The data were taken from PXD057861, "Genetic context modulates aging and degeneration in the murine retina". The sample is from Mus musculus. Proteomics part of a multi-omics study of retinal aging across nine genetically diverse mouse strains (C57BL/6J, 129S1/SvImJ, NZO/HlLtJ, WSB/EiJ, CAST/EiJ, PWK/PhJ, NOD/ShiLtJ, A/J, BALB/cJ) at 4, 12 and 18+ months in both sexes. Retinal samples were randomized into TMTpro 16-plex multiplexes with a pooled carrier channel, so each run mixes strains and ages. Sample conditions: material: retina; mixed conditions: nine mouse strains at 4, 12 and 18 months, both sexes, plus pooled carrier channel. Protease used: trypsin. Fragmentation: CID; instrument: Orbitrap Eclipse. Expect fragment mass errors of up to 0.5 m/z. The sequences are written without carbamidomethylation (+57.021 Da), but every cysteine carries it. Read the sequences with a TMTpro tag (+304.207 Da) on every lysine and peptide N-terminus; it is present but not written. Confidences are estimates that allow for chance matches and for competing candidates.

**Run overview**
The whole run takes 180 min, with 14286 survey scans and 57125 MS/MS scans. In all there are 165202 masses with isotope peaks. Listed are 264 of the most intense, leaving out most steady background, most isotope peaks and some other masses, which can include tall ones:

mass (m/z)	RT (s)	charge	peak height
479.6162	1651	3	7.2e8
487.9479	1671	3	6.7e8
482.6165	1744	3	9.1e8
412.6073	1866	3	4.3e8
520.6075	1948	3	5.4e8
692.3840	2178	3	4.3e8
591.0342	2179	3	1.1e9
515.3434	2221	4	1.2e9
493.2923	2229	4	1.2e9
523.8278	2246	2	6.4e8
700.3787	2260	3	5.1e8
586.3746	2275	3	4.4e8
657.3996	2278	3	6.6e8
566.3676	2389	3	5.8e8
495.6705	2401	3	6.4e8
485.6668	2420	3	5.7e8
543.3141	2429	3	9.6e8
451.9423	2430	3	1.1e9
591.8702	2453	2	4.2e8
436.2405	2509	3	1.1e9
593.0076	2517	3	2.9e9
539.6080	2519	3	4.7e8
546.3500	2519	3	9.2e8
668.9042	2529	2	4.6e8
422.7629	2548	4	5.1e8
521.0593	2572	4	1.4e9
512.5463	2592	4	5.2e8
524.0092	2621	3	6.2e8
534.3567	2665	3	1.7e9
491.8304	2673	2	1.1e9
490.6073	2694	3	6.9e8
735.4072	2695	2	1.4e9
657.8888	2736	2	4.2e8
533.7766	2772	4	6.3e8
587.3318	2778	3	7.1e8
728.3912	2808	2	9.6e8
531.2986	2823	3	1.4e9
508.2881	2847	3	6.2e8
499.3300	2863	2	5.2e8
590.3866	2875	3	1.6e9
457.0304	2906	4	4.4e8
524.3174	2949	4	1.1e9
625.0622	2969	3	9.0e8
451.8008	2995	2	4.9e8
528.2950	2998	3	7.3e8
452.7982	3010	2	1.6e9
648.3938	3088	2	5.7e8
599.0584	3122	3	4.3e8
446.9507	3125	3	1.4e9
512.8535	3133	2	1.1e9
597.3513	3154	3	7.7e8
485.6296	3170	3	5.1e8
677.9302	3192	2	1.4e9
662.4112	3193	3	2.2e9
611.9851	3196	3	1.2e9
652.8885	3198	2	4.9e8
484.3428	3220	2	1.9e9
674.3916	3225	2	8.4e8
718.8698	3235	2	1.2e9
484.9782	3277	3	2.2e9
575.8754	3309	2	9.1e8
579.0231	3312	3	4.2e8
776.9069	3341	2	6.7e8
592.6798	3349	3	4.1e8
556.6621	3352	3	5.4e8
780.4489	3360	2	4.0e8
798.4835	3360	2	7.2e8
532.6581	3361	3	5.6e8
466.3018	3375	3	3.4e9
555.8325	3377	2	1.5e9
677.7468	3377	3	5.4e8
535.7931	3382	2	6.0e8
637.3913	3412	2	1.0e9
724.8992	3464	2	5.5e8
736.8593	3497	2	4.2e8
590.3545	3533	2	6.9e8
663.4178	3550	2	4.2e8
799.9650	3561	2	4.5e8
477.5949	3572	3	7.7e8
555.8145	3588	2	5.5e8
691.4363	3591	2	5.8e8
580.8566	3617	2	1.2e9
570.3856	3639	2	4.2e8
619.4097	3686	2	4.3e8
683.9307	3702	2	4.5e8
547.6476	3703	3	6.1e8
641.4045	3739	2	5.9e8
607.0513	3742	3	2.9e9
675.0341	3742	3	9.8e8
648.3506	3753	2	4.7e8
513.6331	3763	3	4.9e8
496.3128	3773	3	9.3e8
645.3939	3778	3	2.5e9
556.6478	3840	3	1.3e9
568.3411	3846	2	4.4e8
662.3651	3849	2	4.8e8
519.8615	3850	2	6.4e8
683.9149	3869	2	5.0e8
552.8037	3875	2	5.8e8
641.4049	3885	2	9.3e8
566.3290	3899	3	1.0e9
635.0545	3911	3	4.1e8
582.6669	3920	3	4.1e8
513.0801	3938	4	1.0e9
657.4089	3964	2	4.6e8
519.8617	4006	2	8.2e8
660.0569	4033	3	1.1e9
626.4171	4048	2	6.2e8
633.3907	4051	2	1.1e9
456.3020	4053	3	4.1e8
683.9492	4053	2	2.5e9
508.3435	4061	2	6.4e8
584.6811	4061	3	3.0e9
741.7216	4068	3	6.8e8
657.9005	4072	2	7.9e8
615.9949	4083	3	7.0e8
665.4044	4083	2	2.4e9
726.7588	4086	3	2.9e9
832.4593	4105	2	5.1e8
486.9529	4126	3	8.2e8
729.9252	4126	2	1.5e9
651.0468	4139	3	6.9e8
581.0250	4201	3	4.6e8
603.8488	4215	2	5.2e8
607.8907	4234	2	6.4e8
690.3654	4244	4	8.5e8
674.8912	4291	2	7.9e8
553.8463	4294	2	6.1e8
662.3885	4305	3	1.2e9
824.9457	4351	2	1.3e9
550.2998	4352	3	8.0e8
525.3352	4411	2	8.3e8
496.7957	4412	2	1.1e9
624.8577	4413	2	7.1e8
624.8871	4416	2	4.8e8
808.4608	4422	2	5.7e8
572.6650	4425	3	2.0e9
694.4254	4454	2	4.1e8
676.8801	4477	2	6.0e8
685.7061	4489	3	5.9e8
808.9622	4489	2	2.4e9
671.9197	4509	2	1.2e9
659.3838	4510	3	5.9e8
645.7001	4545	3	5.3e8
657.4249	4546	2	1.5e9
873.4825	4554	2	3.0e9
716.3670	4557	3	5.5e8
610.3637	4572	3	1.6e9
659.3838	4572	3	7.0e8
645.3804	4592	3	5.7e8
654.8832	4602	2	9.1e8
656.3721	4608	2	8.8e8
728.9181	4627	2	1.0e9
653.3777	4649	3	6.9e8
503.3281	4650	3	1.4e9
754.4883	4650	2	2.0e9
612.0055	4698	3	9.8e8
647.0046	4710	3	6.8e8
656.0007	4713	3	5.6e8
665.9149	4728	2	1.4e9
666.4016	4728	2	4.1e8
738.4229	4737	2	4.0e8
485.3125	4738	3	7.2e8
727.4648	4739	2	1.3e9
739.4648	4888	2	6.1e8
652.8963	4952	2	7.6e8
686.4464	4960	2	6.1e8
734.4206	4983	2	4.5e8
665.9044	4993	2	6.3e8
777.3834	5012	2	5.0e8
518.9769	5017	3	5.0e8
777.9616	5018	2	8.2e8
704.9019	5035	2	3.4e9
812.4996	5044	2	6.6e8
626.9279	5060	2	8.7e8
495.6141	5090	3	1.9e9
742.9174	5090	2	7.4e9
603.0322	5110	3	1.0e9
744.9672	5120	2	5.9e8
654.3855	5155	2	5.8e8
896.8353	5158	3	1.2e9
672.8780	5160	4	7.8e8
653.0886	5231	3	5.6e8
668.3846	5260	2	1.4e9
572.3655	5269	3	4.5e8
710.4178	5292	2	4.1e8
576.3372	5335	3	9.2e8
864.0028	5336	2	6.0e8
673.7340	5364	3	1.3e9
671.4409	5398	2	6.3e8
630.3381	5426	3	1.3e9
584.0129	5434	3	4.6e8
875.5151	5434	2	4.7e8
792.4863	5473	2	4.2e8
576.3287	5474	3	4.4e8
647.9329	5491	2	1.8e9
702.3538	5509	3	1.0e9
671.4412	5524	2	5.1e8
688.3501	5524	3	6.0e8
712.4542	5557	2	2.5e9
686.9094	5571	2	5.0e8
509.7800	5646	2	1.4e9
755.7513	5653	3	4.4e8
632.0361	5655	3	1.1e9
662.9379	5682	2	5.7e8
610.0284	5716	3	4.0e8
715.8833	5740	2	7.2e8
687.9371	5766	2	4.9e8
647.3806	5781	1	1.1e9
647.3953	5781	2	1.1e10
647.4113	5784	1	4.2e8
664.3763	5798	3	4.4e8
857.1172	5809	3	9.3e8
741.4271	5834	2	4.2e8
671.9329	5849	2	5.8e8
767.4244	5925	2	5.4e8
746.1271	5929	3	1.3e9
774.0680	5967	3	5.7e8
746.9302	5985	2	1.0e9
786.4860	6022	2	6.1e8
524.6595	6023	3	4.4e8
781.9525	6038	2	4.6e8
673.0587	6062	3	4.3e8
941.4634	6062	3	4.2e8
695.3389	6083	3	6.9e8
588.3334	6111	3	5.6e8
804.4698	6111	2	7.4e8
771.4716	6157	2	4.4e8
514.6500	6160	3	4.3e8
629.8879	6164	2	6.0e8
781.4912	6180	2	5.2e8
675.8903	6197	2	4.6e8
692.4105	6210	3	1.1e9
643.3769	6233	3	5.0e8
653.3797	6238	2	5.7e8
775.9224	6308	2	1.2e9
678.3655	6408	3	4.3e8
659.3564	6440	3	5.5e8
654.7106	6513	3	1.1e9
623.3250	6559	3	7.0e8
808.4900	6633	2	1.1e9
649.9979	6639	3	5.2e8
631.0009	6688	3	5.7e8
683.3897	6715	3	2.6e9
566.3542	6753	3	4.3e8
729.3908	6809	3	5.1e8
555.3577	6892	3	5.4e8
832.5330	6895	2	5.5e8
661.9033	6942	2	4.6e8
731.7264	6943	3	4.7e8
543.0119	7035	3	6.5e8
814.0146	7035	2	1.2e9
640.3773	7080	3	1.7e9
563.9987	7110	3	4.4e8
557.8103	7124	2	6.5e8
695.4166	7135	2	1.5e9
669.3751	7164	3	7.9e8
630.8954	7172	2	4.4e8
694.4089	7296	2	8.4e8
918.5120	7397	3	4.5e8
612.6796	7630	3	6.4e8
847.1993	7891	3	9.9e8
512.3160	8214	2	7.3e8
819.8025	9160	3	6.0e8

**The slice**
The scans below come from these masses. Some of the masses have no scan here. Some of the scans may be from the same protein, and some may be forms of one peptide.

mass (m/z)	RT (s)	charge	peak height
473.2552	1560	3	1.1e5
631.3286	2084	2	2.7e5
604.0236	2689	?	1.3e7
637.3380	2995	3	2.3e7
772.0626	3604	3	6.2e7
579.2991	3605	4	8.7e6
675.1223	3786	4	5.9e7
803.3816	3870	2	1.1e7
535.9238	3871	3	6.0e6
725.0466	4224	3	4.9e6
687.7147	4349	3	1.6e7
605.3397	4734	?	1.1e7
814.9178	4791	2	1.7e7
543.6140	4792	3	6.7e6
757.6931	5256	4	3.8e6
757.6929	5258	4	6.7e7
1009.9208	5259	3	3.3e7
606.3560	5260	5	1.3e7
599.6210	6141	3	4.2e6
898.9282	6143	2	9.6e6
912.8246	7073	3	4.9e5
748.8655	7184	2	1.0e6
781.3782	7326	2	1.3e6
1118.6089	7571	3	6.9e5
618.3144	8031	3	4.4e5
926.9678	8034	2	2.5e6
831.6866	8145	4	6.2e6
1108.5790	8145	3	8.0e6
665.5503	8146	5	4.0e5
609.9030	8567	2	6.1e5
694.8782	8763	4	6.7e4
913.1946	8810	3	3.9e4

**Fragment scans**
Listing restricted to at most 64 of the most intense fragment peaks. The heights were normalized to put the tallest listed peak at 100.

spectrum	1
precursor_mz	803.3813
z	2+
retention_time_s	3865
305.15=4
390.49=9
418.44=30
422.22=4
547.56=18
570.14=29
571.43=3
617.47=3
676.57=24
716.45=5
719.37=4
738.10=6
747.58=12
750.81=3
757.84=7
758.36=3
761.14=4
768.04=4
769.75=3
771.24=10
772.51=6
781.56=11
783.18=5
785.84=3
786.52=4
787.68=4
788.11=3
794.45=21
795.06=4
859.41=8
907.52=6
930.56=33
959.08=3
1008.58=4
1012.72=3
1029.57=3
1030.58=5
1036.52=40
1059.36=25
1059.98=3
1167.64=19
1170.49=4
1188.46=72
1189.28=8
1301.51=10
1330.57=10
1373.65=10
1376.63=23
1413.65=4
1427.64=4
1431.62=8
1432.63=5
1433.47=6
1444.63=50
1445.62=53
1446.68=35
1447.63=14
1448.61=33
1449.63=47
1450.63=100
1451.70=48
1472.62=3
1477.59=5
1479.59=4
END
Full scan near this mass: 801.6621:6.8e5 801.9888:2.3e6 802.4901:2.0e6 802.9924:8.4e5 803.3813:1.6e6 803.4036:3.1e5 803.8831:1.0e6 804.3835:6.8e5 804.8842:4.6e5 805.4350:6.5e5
Matched peaks: {"1188.46": "y9", "1036.52": "b6", "930.56": "y7", "418.44": "b1", "570.14": "y4", "1059.36": "y8", "676.57": "b3", "794.45": "parent-H2O^2+", "1167.64": "b7", "547.56": "b2", "747.58": "b4", "1330.57": "b8", "390.49": "a1", "1189.28": "y9 13C", "859.41": "y6", "1431.62": "b9", "907.52": "b5", "1432.63": "b9 13C", "1008.58": "a6", "1170.49": "y9-H2O", "1413.65": "b9-H2O", "422.22": "y3-NH3"}
ID: IEEACEMYTR
Estimated confidence: near certain, 99%
Source protein: Beta-soluble NSF attachment protein (Napb, P28663)

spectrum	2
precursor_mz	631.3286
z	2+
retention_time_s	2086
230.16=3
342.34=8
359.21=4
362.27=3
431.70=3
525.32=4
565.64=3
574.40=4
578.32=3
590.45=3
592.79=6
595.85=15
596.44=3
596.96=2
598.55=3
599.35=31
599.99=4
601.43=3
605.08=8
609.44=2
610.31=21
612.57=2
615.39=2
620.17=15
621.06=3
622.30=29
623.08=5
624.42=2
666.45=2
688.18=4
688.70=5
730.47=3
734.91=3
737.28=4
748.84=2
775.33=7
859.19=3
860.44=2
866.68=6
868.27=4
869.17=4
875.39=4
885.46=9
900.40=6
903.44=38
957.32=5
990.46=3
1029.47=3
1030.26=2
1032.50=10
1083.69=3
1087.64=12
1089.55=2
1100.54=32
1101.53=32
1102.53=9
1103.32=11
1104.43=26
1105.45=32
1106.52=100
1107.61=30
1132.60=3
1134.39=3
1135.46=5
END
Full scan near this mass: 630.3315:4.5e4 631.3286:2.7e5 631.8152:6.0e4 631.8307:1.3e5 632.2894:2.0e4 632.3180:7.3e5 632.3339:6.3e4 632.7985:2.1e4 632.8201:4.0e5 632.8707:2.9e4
Matched peaks: {"903.44": "b5", "622.30": "parent-H2O^2+", "1087.64": "b7", "885.46": "b5-H2O", "775.33": "b4", "900.40": "y7", "359.21": "y3", "525.32": "b2", "737.28": "y6", "574.40": "y5", "362.27": "b1"}
ID: GYYSQPSR
Estimated confidence: near certain, 99%
Source protein: Tight junction protein 2 (Tjp2, Q9Z0U1)

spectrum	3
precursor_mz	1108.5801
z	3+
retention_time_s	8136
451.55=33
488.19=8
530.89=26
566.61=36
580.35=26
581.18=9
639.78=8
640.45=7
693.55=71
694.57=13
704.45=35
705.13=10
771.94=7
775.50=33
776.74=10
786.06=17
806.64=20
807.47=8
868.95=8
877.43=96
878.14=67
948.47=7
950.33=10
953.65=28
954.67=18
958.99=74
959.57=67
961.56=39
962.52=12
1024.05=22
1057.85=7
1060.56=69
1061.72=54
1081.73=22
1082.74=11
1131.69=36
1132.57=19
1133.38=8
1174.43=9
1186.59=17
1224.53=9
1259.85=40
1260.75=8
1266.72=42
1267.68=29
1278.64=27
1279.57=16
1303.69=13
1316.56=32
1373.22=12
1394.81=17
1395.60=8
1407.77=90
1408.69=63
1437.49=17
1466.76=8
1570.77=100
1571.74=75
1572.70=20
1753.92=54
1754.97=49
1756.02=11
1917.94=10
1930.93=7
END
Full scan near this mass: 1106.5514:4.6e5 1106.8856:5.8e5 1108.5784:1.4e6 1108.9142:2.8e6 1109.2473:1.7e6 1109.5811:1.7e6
Matched peaks: {"1570.77": "b11", "877.43": "y12^2+", "1407.77": "b10", "1571.74": "b11 13C", "958.99": "y13^2+", "693.55": "y3", "1060.56": "b7", "1408.69": "b10 13C", "1753.92": "y12", "1061.72": "b7 13C", "1754.97": "y12 13C", "1266.72": "y8", "1259.85": "b19^2+", "961.56": "b6", "1131.69": "b8", "704.45": "b4", "451.55": "y1", "775.50": "b5", "1316.56": "b20^2+", "1267.68": "y8 13C", "953.65": "y5", "1278.64": "b9", "580.35": "y2", "530.89": "b7^2+", "1081.73": "y6", "806.64": "y4", "954.67": "y5 13C", "786.06": "b11^2+", "1394.81": "y9", "1437.49": "b22^2+", "1279.57": "b9 13C", "694.57": "y3 13C", "962.52": "b6 13C", "1082.74": "y6 13C", "950.33": "y13-H2O^2+", "581.18": "y2 13C", "807.47": "y4 13C", "1057.85": "b16^2+"}
ID: VENGAWVAFEYPDFQGQQFILEK
Estimated confidence: near certain, 99%
Source protein: Beta-crystallin A2 (Cryba2, Q9JJV1)

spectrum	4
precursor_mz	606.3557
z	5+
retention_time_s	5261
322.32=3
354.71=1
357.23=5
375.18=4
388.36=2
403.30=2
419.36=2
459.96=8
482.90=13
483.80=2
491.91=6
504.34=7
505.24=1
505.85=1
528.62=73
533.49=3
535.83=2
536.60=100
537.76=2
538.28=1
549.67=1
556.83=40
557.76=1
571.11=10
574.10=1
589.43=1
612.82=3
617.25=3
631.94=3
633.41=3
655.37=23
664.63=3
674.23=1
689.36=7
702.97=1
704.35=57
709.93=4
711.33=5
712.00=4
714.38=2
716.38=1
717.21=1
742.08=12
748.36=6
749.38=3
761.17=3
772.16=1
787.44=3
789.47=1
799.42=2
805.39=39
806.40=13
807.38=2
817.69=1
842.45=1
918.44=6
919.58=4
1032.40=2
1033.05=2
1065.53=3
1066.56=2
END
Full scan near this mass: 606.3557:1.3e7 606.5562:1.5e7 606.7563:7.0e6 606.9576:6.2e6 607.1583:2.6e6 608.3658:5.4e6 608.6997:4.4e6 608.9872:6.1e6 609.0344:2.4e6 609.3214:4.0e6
Matched peaks: {"704.35": "b10^3+", "805.39": "y7", "655.37": "b9^3+", "806.40": "y7 13C", "482.90": "b3^2+", "742.08": "b11^3+", "459.96": "y8^2+", "748.36": "y6", "918.44": "y8", "357.23": "y3-H2O", "711.33": "y12^2+", "919.58": "y8 13C", "375.18": "y3", "533.49": "y9^2+", "633.41": "y5", "787.44": "y7-H2O", "1065.53": "y9", "749.38": "y6 13C", "403.30": "y7^2+", "1066.56": "y9 13C"}
ID: NLKPIKPMQFLGDEETVR
Estimated confidence: near certain, 99%
Source protein: Phosphoglycerate mutase 1 (Pgam1, Q9DBJ1)

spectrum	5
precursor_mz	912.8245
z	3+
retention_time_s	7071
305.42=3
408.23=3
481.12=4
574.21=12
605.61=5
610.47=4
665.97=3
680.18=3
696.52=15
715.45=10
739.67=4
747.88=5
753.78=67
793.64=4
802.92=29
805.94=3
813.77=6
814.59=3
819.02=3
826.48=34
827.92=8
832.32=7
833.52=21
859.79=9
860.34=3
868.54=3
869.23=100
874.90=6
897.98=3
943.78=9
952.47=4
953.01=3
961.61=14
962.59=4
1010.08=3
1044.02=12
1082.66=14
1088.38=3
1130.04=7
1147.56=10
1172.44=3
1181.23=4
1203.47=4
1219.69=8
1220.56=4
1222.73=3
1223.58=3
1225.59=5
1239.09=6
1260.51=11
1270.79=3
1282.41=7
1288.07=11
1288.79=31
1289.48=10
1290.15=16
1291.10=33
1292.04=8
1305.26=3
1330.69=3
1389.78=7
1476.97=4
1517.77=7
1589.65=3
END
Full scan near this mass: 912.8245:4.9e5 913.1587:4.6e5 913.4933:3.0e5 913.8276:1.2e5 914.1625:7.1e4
Matched peaks: {"869.23": "b17^3+", "753.78": "b14^3+", "826.48": "b16^3+", "802.92": "b15^3+", "833.52": "b5", "696.52": "b12^3+", "961.61": "b6", "1082.66": "y7", "1044.02": "b12^2+", "1147.56": "b7", "715.45": "b13^3+", "943.78": "y13-H2O^2+", "1219.69": "y8", "827.92": "b11^2+", "1130.04": "b14^2+", "1389.78": "b9", "1517.77": "b10", "1239.09": "b16^2+", "610.47": "y8^2+", "952.47": "y13^2+", "962.59": "b6 13C", "1181.23": "y17^2+", "1220.56": "y8 13C", "819.02": "b11-H2O^2+", "1010.08": "y14^2+", "1330.69": "y9-NH3"}
ID: AQTLDQWLEQHKGDFAQL
Estimated confidence: near certain, 99%
Source protein: NmrA-like family domain-containing protein 1 (Nmral1, Q8K2T1)

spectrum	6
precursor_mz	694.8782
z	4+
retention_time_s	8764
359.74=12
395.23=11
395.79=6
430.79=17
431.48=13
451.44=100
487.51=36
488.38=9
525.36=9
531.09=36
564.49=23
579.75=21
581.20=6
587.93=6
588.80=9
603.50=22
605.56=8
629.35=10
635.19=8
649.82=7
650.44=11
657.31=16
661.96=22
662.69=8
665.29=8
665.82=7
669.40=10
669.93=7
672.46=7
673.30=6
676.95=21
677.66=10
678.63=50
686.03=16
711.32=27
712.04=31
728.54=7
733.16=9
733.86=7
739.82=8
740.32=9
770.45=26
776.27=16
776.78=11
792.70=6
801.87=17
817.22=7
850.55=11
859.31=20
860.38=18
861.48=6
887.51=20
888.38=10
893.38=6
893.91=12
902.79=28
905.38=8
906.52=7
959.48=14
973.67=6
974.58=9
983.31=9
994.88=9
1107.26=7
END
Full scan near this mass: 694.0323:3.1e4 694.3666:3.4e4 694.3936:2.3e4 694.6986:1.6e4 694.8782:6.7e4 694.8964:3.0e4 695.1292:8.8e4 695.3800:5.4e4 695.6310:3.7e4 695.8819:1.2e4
Matched peaks: {"451.44": "y1", "678.63": "y9^2+", "487.51": "b7^2+", "531.09": "b8^2+", "902.79": "y13^2+", "711.32": "b11^2+", "564.49": "y2", "661.96": "b10^2+", "859.31": "y12^2+", "801.87": "y11^2+", "959.48": "y14^2+", "983.31": "b16^2+", "740.32": "b12^2+", "994.88": "y15^2+", "605.56": "b3", "1107.26": "b18^2+", "973.67": "b7", "792.70": "y11-H2O^2+"}
ID: N(deam)GQLAAISDFVGEDELFTLK
Estimated confidence: very likely, 95%
Source protein: Fascin-2 (Fscn2, Q32M02)

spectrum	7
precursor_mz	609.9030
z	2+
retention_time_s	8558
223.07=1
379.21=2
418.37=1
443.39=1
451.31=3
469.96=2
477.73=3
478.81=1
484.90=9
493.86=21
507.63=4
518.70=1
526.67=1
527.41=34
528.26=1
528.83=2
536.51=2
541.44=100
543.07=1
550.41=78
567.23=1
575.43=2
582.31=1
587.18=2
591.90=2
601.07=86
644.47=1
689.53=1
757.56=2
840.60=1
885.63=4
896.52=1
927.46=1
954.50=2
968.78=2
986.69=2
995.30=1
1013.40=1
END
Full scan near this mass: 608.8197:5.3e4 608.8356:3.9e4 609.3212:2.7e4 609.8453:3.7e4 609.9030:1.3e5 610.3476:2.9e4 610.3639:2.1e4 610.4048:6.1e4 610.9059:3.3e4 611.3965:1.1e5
Matched peaks: {"601.07": "parent-H2O^2+", "885.63": "b5", "757.56": "b4"}
ID: ILLLQTLT
Estimated confidence: near certain, 99%
Source protein: Integrator complex subunit 10 (Ints10, Q8K2A7)

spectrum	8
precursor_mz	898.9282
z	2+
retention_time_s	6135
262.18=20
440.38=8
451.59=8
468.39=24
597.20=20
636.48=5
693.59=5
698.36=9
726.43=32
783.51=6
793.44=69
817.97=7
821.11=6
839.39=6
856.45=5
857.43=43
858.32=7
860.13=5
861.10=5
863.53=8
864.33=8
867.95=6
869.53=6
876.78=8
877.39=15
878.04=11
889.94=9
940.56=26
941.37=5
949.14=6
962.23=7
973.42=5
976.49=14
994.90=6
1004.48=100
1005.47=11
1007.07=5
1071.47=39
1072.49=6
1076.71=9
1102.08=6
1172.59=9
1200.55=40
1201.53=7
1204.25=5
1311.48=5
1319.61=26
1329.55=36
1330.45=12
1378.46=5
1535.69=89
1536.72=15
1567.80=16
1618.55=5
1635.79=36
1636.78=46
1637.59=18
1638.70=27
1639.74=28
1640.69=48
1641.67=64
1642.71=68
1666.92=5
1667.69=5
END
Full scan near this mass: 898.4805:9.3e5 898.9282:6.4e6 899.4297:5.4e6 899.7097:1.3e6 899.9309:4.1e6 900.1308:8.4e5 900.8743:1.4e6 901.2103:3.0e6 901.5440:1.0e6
Matched peaks: {"1004.48": "b5", "1535.69": "b10", "793.44": "y7", "857.43": "b4", "1200.55": "y10", "1071.47": "y9", "1329.55": "y11", "726.43": "b3", "940.56": "y8", "1319.61": "b8", "468.39": "b1", "597.20": "b2", "262.18": "y2", "1536.72": "b10 13C", "976.49": "a5", "1330.45": "y11 13C", "1005.47": "b5 13C", "889.94": "parent-H2O^2+", "698.36": "a3", "1172.59": "b7", "440.38": "a1", "1201.53": "y10 13C", "858.32": "b4 13C", "1072.49": "y9 13C", "839.39": "b4-H2O", "941.37": "y8 13C", "1311.48": "y11-H2O"}
ID: YEEMFPAFTDSR
Estimated confidence: near certain, 99%
Source protein: Beta-soluble NSF attachment protein (Napb, P28663)

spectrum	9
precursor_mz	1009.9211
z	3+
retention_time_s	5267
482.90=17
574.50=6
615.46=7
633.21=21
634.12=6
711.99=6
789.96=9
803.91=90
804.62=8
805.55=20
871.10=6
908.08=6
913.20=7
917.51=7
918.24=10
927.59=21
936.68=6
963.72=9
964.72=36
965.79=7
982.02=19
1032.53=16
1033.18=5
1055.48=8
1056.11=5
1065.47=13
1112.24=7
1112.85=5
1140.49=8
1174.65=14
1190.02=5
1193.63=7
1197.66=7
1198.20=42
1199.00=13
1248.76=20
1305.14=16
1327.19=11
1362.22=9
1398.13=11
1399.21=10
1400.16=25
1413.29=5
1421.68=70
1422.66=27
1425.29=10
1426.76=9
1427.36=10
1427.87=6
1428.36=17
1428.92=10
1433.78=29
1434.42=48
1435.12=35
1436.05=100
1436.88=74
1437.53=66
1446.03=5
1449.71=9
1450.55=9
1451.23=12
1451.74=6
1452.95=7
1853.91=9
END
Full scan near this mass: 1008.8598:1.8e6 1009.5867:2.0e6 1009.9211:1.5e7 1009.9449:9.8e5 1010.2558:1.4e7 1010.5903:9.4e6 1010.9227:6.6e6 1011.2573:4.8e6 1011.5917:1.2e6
The same neutral mass as scan 4, at another charge and at about the same time. Shared peaks include that scan's b3^2+, y5, y7 and y9.
Matched peaks: {"803.91": "b6^2+", "1421.68": "y12", "1198.20": "b13^2+", "964.72": "b3", "1422.66": "y12 13C", "927.59": "y13^2+", "633.21": "y5", "1248.76": "y16^2+", "805.55": "y7", "982.02": "b9^2+", "482.90": "b3^2+", "1305.14": "y17^2+", "1032.53": "y15^2+", "1174.65": "b5", "1065.47": "y9", "1327.19": "b15^2+", "1427.36": "b17^2+", "918.24": "b8^2+ or y8", "1853.91": "y13", "1055.48": "b10^2+", "1140.49": "b12^2+", "1193.63": "y10", "615.46": "y5-H2O", "1112.24": "b11^2+", "965.79": "b3 13C", "634.12": "y5 13C", "936.68": "a3"}
ID: NLKPIKPMQFLGDEETVR
Estimated confidence: near certain, 99%
Source protein: Phosphoglycerate mutase 1 (Pgam1, Q9DBJ1)

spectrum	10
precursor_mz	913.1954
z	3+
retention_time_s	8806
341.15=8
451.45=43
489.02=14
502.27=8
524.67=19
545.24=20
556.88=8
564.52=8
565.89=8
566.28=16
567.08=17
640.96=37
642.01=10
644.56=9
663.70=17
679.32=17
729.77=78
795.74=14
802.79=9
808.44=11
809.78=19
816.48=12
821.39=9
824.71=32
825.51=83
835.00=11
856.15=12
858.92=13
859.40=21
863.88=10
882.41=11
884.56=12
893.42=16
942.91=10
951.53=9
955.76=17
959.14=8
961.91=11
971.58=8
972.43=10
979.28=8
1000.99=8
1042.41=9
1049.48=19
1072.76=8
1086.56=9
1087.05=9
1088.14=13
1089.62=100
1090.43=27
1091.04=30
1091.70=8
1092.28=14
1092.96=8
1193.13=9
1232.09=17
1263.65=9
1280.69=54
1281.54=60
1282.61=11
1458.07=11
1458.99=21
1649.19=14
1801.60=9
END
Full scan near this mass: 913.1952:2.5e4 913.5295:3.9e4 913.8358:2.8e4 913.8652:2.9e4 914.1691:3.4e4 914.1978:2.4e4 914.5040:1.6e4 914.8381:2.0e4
Matched peaks: {"1089.62": "b7", "729.77": "b11^2+", "1280.69": "y8", "451.45": "y1", "640.96": "y8^2+", "824.71": "y12^2+", "1090.43": "b7 13C", "679.32": "y3", "566.28": "y2", "808.44": "y4", "644.56": "b9^2+", "1263.65": "y8-NH3", "1086.56": "b17^2+", "971.58": "y5", "1072.76": "b7-NH3"}
ID: AIMELNLPTGIPIVYELDK
Estimated confidence: very likely, 90%
Source protein: Phosphoglycerate mutase 1 (Pgam1, Q9DBJ1)

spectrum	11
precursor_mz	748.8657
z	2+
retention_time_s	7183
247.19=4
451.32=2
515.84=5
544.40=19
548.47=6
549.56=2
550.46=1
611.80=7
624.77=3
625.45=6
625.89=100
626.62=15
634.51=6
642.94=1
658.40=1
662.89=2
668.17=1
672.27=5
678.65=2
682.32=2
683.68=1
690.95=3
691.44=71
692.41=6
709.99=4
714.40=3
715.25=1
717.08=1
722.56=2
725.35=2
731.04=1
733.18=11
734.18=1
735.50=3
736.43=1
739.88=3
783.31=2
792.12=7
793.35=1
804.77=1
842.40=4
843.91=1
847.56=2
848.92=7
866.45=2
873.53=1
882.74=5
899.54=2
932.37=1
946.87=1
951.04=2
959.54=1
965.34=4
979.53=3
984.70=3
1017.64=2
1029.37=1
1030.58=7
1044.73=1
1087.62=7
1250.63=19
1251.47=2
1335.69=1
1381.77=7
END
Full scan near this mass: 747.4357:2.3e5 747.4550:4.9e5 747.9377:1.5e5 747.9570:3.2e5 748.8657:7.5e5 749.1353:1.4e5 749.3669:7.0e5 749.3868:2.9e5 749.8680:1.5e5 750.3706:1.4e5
Matched peaks: {"1250.63": "b8", "1030.58": "b6", "1087.62": "b7", "1381.77": "b9", "842.40": "b4", "247.19": "y2", "714.40": "b3", "739.88": "parent-H2O^2+", "899.54": "b5", "1251.47": "b8 13C", "715.25": "b3 13C"}
ID: YFVQGMGYMP
Estimated confidence: very likely, 90%
Source protein: Protein NDRG1 (Ndrg1, Q62433)

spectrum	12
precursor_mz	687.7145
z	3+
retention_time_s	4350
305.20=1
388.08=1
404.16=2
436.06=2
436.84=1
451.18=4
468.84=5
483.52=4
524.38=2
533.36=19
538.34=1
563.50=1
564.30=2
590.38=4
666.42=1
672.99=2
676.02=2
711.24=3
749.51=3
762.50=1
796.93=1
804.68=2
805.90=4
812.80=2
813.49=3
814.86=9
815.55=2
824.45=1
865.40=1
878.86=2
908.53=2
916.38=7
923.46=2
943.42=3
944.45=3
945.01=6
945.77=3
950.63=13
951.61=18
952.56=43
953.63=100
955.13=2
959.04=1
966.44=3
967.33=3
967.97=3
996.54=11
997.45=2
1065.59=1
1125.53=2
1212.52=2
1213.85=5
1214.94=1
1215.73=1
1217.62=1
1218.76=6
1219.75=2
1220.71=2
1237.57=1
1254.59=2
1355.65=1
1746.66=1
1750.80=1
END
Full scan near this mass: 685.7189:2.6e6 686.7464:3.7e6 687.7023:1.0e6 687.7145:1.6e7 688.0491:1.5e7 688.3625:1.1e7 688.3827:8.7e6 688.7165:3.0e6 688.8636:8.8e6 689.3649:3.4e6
Matched peaks: {"533.36": "y6^2+", "996.54": "b6", "468.84": "y5^2+", "451.18": "y1", "805.90": "b11^2+", "590.38": "y2-NH3", "749.51": "y10^2+", "813.49": "y11^2+", "711.24": "b3", "1125.53": "b7", "524.38": "y6-H2O^2+", "564.30": "b2", "997.45": "b6 13C", "436.06": "b1"}
ID: MQFLGDEETVRK
Estimated confidence: near certain, 99%
Source protein: Phosphoglycerate mutase 1 (Pgam1, Q9DBJ1)

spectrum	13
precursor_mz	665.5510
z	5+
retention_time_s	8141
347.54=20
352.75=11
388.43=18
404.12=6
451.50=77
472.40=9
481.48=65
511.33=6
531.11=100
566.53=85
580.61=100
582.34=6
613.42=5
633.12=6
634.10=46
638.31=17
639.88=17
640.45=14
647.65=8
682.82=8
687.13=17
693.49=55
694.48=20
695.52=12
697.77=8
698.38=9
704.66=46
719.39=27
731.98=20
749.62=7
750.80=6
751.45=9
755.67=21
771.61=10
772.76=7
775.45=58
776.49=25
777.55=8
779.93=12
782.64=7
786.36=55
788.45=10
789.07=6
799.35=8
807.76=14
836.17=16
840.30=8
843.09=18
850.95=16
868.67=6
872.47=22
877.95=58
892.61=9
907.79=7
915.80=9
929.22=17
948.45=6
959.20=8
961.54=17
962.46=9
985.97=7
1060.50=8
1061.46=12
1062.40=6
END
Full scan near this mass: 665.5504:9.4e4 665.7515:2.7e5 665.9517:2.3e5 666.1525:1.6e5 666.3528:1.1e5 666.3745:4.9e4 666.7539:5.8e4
Same neutral mass as scan 3, at another charge and at about the same time. Shared peaks include that scan's b6, b7, b7^2+, b11^2+, y1, y2, y3 and y13^2+.
Matched peaks: {"531.11": "b7^2+", "580.61": "y2", "566.53": "b8^2+", "451.50": "y1", "481.48": "b6^2+", "877.95": "y12^2+", "775.45": "b5", "693.49": "y3", "786.36": "b11^2+", "634.10": "y8^2+", "704.66": "b4 or b10^2+", "776.49": "b5 13C", "694.48": "y3 13C", "347.54": "y3^2+", "961.54": "b6", "771.61": "y10^2+", "962.46": "b6 13C", "959.20": "y13^2+", "647.65": "b3", "1060.50": "b7", "868.67": "y12-H2O^2+"}
ID: VENGAWVAFEYPDFQGQQFILEK
Estimated confidence: near certain, 99%
Source protein: Beta-crystallin A2 (Cryba2, Q9JJV1)

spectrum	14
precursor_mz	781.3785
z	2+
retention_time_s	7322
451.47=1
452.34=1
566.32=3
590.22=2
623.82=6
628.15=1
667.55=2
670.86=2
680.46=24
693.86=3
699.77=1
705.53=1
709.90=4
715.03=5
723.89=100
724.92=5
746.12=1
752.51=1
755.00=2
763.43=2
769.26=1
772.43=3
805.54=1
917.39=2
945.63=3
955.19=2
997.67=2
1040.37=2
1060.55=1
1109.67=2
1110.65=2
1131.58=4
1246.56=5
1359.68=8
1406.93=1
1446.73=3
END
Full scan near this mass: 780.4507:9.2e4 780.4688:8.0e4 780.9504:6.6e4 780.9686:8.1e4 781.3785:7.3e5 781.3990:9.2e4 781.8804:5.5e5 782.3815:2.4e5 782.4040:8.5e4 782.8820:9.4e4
Matched peaks: {"680.46": "b9^2+", "1359.68": "b9", "1246.56": "b8", "1131.58": "b7", "1446.73": "b10", "772.43": "parent-H2O^2+", "945.63": "b5", "452.34": "b1", "1060.55": "b6"}
ID: FSGWYDADLSP
Estimated confidence: very likely, 90%
Source protein: Phosphoglycerate mutase 1 (Pgam1, Q9DBJ1)

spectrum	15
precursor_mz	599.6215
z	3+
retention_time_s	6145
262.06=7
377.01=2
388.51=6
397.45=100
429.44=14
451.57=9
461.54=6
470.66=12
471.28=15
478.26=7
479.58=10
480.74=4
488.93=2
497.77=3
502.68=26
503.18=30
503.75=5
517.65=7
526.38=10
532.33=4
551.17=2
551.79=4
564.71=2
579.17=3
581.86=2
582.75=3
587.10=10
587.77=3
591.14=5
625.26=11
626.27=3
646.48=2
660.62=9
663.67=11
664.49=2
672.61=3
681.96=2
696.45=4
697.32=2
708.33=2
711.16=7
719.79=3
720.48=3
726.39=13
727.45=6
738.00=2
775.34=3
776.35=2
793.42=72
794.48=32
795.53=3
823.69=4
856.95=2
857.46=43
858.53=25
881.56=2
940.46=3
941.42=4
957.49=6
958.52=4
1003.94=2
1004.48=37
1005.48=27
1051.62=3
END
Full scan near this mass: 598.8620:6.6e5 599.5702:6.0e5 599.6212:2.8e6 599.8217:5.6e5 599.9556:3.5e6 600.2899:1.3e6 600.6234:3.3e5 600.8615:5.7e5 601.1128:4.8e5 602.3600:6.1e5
Same neutral mass as scan 8, in a different charge state and at about the same time. The peaks in common include scan 8's b3, b4, b5, y7 and y8.
Matched peaks: {"397.45": "y7^2+", "793.42": "y7", "857.46": "b4", "1004.48": "b5", "794.48": "y7 13C", "1005.48": "b5 13C", "858.53": "b4 13C", "429.44": "b4^2+", "726.39": "b3", "470.66": "y8^2+", "625.26": "y5", "587.10": "b7^2+", "660.62": "b8^2+", "478.26": "y4", "727.45": "b3 13C", "696.45": "y6", "626.27": "y5 13C", "940.46": "y8", "697.32": "y6 13C"}
ID: YEEMFPAFTDSR
Estimated confidence: near certain, 99%
Source protein: Beta-soluble NSF attachment protein (Napb, P28663)

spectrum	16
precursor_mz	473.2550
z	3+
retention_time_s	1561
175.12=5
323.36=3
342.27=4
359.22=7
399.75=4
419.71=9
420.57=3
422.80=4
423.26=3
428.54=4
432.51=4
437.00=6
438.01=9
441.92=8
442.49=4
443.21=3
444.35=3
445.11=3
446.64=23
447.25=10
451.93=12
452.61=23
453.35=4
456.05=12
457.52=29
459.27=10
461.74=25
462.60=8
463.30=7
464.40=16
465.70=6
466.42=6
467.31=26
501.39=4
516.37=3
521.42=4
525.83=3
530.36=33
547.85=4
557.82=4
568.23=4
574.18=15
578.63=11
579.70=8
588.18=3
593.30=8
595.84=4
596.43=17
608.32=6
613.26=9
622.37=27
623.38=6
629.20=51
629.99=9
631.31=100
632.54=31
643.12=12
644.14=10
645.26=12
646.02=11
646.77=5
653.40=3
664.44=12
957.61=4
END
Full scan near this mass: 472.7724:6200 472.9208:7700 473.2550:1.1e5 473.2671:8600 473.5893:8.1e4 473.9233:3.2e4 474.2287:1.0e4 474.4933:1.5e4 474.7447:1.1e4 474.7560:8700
Matched peaks: {"530.36": "b6^2+", "457.52": "b5-H2O^2+", "622.37": "b8^2+", "467.31": "parent-H2O^3+", "574.18": "y5", "664.44": "b3-NH3", "578.63": "b7^2+", "441.92": "y7-H2O^2+", "359.22": "y3", "466.42": "b5^2+", "175.12": "y1", "342.27": "y3-NH3", "422.80": "b4^2+", "957.61": "y8", "501.39": "b2-NH3", "653.40": "a3"}
ID: RGYYSQPSR
Estimated confidence: near certain, 99%
Source protein: Tight junction protein 2 (Tjp2, Q9Z0U1)

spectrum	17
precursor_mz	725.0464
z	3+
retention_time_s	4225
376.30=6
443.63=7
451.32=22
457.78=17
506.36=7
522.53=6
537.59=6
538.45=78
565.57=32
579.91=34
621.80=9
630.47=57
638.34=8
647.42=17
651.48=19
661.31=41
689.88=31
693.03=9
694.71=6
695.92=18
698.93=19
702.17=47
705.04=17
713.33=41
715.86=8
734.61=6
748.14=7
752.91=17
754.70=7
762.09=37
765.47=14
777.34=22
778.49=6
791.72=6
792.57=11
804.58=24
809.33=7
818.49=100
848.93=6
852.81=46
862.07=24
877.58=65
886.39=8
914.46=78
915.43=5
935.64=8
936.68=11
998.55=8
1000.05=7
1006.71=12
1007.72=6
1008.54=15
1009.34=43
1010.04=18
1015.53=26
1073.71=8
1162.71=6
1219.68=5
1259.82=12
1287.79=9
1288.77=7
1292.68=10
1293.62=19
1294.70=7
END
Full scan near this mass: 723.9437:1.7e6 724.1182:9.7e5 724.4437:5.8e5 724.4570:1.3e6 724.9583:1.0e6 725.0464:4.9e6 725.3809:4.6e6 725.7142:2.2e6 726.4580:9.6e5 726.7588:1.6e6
Matched peaks: {"818.49": "b11^2+", "538.45": "y2", "914.46": "b5", "630.47": "y8^2+", "852.81": "y5 or b12-H2O^2+", "661.31": "b8^2+", "762.09": "b10^2+", "579.91": "b7^2+", "565.57": "b2", "1015.53": "y6", "862.07": "b12^2+", "451.32": "y1", "777.34": "b4", "651.48": "y3", "698.93": "y9^2+", "695.92": "b9-H2O^2+", "752.91": "b10-H2O^2+", "457.78": "b5^2+", "705.04": "b9^2+", "765.47": "y4", "1259.82": "y8", "998.55": "y6-NH3", "506.36": "b6^2+", "1162.71": "y7", "778.49": "b4 13C", "915.43": "b5 13C"}
ID: MEPDHPFYSNISK
Estimated confidence: near certain, 99%
Source protein: Phosphoglycerate mutase 1 (Pgam1, Q9DBJ1)

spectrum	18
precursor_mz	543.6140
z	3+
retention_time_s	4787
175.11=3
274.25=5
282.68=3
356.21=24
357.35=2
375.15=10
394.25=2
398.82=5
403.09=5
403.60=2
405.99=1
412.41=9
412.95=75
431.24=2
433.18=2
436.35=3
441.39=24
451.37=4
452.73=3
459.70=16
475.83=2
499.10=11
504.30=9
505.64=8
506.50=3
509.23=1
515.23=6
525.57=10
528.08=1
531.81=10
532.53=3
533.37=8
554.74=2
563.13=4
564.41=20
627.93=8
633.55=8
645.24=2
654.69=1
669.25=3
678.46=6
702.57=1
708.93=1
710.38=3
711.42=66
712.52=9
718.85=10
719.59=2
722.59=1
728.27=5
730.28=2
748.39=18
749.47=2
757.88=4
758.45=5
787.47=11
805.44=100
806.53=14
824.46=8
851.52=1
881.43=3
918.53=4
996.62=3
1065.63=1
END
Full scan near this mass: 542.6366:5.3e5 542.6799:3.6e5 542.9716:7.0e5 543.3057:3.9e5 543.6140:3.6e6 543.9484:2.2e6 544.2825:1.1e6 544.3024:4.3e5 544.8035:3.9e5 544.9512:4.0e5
Relative to scan 12, the neutral mass is about 432.30 Da lighter. The peaks in common include that scan's b1, b2, b3 and b6. Moved by the same mass, divided by the ion's charge: scan 12's y10^2+ to 533.37 (y9^2+ here).
Matched peaks: {"805.44": "y7", "412.95": "b4^2+", "711.42": "b3", "356.21": "b3^2+", "441.39": "b5^2+", "564.41": "b2", "748.39": "y6", "459.70": "y8^2+", "499.10": "b6^2+", "375.15": "y3 or y6^2+", "718.85": "b10-H2O^2+", "504.30": "y4", "712.52": "b3 13C", "824.46": "b4", "627.93": "b8^2+", "533.37": "y9^2+", "678.46": "b9^2+", "274.25": "y2", "918.53": "y8", "436.35": "b1", "996.62": "b6", "175.11": "y1", "881.43": "b5", "394.25": "y7-H2O^2+", "749.47": "y6 13C", "1065.63": "y9"}
ID: MQFLGDEETVR
Estimated confidence: near certain, 99%
Source protein: Phosphoglycerate mutase 1 (Pgam1, Q9DBJ1)

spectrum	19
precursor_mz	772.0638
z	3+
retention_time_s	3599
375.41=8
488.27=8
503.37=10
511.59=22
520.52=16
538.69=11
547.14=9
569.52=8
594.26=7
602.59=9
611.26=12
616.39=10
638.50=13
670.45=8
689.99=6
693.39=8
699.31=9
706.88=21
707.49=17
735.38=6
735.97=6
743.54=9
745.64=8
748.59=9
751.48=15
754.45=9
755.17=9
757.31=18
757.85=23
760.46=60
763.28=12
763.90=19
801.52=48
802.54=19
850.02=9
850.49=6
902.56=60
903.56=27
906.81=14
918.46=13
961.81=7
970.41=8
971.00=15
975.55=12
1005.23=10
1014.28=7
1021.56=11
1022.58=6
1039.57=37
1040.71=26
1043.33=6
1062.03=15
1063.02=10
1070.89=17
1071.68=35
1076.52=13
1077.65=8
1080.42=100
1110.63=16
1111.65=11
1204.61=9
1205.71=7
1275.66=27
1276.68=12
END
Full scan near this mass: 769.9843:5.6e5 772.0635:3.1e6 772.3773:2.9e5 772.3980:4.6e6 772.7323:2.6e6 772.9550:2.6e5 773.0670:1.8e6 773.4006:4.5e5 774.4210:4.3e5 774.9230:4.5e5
Matched peaks: {"902.56": "y8", "801.52": "y7", "1039.57": "y9", "1275.66": "b9", "903.56": "y8 13C", "1040.71": "y9 13C", "757.85": "b11^2+", "706.88": "b10^2+", "802.54": "y7 13C", "1070.89": "b17^2+", "1110.63": "y10", "520.52": "y9^2+", "906.81": "b14^2+", "638.50": "b9^2+", "1076.52": "b7", "918.46": "b5", "975.55": "b6", "1276.68": "b9 13C", "1021.56": "y9-H2O", "1111.65": "y10 13C", "616.39": "y5", "1005.23": "b16-H2O^2+", "503.37": "y4", "850.02": "b13^2+", "748.59": "b11-H2O^2+", "1204.61": "b8", "375.41": "y3", "670.45": "y12^2+", "1077.65": "b7 13C", "970.41": "b15^2+", "1205.71": "b8 13C", "1014.28": "b16^2+", "689.99": "y13-H2O^2+"}
ID: TYSDFGTQAHTGQLQSIR
Estimated confidence: near certain, 99%
Source protein: Beta-crystallin A2 (Cryba2, Q9JJV1)

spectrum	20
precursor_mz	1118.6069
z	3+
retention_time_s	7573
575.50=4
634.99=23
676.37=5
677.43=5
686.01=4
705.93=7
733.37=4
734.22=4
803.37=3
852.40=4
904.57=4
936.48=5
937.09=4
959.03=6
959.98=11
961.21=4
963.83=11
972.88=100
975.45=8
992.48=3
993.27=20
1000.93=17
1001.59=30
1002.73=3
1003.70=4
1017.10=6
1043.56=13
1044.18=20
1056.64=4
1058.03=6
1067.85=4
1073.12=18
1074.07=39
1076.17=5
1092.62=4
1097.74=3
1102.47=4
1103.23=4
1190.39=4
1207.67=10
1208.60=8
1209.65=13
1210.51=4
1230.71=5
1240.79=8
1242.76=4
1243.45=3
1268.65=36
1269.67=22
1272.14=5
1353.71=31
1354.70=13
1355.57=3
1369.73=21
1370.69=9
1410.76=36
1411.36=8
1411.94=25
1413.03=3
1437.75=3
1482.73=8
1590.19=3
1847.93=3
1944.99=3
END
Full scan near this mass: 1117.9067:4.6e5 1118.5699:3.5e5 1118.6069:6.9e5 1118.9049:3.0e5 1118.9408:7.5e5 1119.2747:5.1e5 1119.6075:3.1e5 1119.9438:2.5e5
Matched peaks: {"972.88": "y19^2+", "1410.76": "b12", "1268.65": "y12", "1353.71": "b11", "634.99": "y12^2+", "1269.67": "y12 13C", "1369.73": "y13", "993.27": "b18^2+", "1000.93": "y20^2+", "1043.56": "b19^2+", "1354.70": "b11 13C", "963.83": "y19-H2O^2+ or y19-NH3^2+", "1370.69": "y13 13C", "975.45": "y9", "1482.73": "y14", "1240.79": "b10", "1058.03": "y21^2+", "936.48": "b17^2+", "1242.76": "y25-H2O^2+", "1190.39": "b22^2+", "852.40": "b6", "904.57": "y8", "803.37": "y7"}
ID: NFSGAASTSLLGPPPGLLTPPVATDLSQNAR
Estimated confidence: very likely, 90%
Source protein: Cell cycle and apoptosis regulator protein 2 (Ccar2, Q8VDP4)

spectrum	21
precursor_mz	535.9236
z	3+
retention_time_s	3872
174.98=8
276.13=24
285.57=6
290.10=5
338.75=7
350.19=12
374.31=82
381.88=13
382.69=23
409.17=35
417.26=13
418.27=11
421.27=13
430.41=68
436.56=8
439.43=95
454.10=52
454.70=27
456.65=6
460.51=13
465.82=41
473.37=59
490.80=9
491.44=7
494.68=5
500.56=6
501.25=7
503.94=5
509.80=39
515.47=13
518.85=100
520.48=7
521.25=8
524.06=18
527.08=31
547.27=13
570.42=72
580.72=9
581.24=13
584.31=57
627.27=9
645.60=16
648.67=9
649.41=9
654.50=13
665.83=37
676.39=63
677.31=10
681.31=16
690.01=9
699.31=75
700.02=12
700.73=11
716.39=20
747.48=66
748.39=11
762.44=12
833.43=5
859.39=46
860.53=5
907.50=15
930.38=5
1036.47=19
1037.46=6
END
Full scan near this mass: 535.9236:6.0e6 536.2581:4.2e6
The same neutral mass as scan 1, at another charge and at about the same time. Recurring here: that scan's b2, b3, b4, b5, b6, y4, y6 and y7.
Matched peaks: {"518.85": "b6^2+", "439.43": "y3", "699.31": "y5", "570.42": "y4", "430.41": "y6^2+", "747.48": "b4", "676.39": "b3", "584.31": "b7^2+", "454.10": "b5^2+", "859.39": "y6", "465.82": "y7^2+", "509.80": "b6-H2O^2+", "665.83": "b8^2+", "276.13": "y2", "716.39": "b9^2+", "1036.47": "b6", "681.31": "y5-H2O", "907.50": "b5", "421.27": "y3-H2O or y6-H2O^2+", "547.27": "b2", "350.19": "y5^2+", "748.39": "b4 13C", "677.31": "b3 13C", "521.25": "y8-H2O^2+", "338.75": "b3^2+", "1037.46": "b6 13C", "456.65": "y7-H2O^2+", "285.57": "y4^2+", "930.38": "y7", "860.53": "y6 13C"}
ID: IEEACEMYTR
Estimated confidence: near certain, 99%
Source protein: Beta-soluble NSF attachment protein (Napb, P28663)

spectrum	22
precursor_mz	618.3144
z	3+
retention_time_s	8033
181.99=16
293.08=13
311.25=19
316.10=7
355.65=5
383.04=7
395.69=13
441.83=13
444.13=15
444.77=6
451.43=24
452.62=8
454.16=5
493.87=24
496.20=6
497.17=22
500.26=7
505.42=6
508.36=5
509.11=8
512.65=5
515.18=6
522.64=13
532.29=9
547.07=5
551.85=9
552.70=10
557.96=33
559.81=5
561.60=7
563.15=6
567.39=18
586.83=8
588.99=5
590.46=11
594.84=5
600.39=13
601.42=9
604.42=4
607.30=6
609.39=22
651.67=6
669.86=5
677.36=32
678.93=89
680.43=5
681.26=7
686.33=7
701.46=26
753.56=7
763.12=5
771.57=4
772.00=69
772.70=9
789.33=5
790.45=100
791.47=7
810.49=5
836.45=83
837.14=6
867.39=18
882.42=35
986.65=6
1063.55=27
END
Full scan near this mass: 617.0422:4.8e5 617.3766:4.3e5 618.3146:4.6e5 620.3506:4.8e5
Matched peaks: {"790.45": "b5", "678.93": "b11^2+", "836.45": "b13^2+", "772.00": "b12^2+", "677.36": "b4", "1063.55": "y9", "493.87": "b7^2+", "497.17": "y3", "311.25": "y2", "867.39": "y7", "181.99": "y1", "522.64": "b8^2+", "293.08": "y2-H2O", "395.69": "b5^2+", "586.83": "b9^2+", "791.47": "b5 13C", "681.26": "y5", "986.65": "b7", "669.86": "b11-H2O^2+", "810.49": "y6"}
ID: ADADLPVGEALWEY
Estimated confidence: near certain, 99%
Source protein: Fascin-2 (Fscn2, Q32M02)

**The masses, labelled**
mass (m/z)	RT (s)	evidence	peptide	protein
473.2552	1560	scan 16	RGYYSQPSR	Tjp2
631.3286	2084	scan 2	GYYSQPSR	Tjp2
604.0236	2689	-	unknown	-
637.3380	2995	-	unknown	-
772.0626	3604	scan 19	TYSDFGTQAHTGQLQSIR	Cryba2
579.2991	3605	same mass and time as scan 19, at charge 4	TYSDFGTQAHTGQLQSIR	Cryba2
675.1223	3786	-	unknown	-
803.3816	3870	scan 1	IEEACEMYTR	Napb
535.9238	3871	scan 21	IEEACEMYTR	Napb
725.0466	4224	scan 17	MEPDHPFYSNISK	Pgam1
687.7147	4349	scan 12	MQFLGDEETVRK	Pgam1
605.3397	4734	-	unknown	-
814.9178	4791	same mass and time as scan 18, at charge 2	MQFLGDEETVR	Pgam1
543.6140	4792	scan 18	MQFLGDEETVR	Pgam1
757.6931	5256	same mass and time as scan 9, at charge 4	NLKPIKPMQFLGDEETVR	Pgam1
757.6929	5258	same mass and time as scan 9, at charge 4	NLKPIKPMQFLGDEETVR	Pgam1
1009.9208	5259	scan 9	NLKPIKPMQFLGDEETVR	Pgam1
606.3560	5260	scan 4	NLKPIKPMQFLGDEETVR	Pgam1
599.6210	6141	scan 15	YEEMFPAFTDSR	Napb
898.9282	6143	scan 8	YEEMFPAFTDSR	Napb
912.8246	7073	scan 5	AQTLDQWLEQHKGDFAQL	Nmral1
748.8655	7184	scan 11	YFVQGMGYMP	Ndrg1
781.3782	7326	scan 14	FSGWYDADLSP	Pgam1
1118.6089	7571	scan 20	NFSGAASTSLLGPPPGLLTPPVATDLSQNAR	Ccar2
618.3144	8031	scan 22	ADADLPVGEALWEY	Fscn2
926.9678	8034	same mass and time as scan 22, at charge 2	ADADLPVGEALWEY	Fscn2
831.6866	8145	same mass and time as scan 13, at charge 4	VENGAWVAFEYPDFQGQQFILEK	Cryba2
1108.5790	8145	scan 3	VENGAWVAFEYPDFQGQQFILEK	Cryba2
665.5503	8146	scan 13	VENGAWVAFEYPDFQGQQFILEK	Cryba2
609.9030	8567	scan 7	ILLLQTLT	Ints10
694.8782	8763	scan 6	N(deam)GQLAAISDFVGEDELFTLK	Fscn2
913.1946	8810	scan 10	AIMELNLPTGIPIVYELDK	Pgam1

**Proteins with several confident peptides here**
- Scans 1, 8, 15 and 21: 2 peptides of Beta-soluble NSF attachment protein (Napb, P28663). These scans cover residues 38-47 and 228-239 of its 298 residues.
- Scans 2 and 16: 2 peptides of Tight junction protein 2 (Tjp2, Q9Z0U1). These scans cover residues 1153-1161 of its 1167 residues.
- Scans 3, 13 and 19: 2 peptides of Beta-crystallin A2 (Cryba2, Q9JJV1). These scans cover residues 50-72 and 176-193 of its 197 residues.
- Scans 4, 9, 10, 12, 14, 17 and 18: 6 peptides of Phosphoglycerate mutase 1 (Pgam1, Q9DBJ1). These scans cover residues 22-32, 126-138 and 204-241 of its 254 residues.
- Scans 6 and 22: 2 peptides of Fascin-2 (Fscn2, Q32M02). These scans cover residues 358-377 and 479-492 of its 492 residues.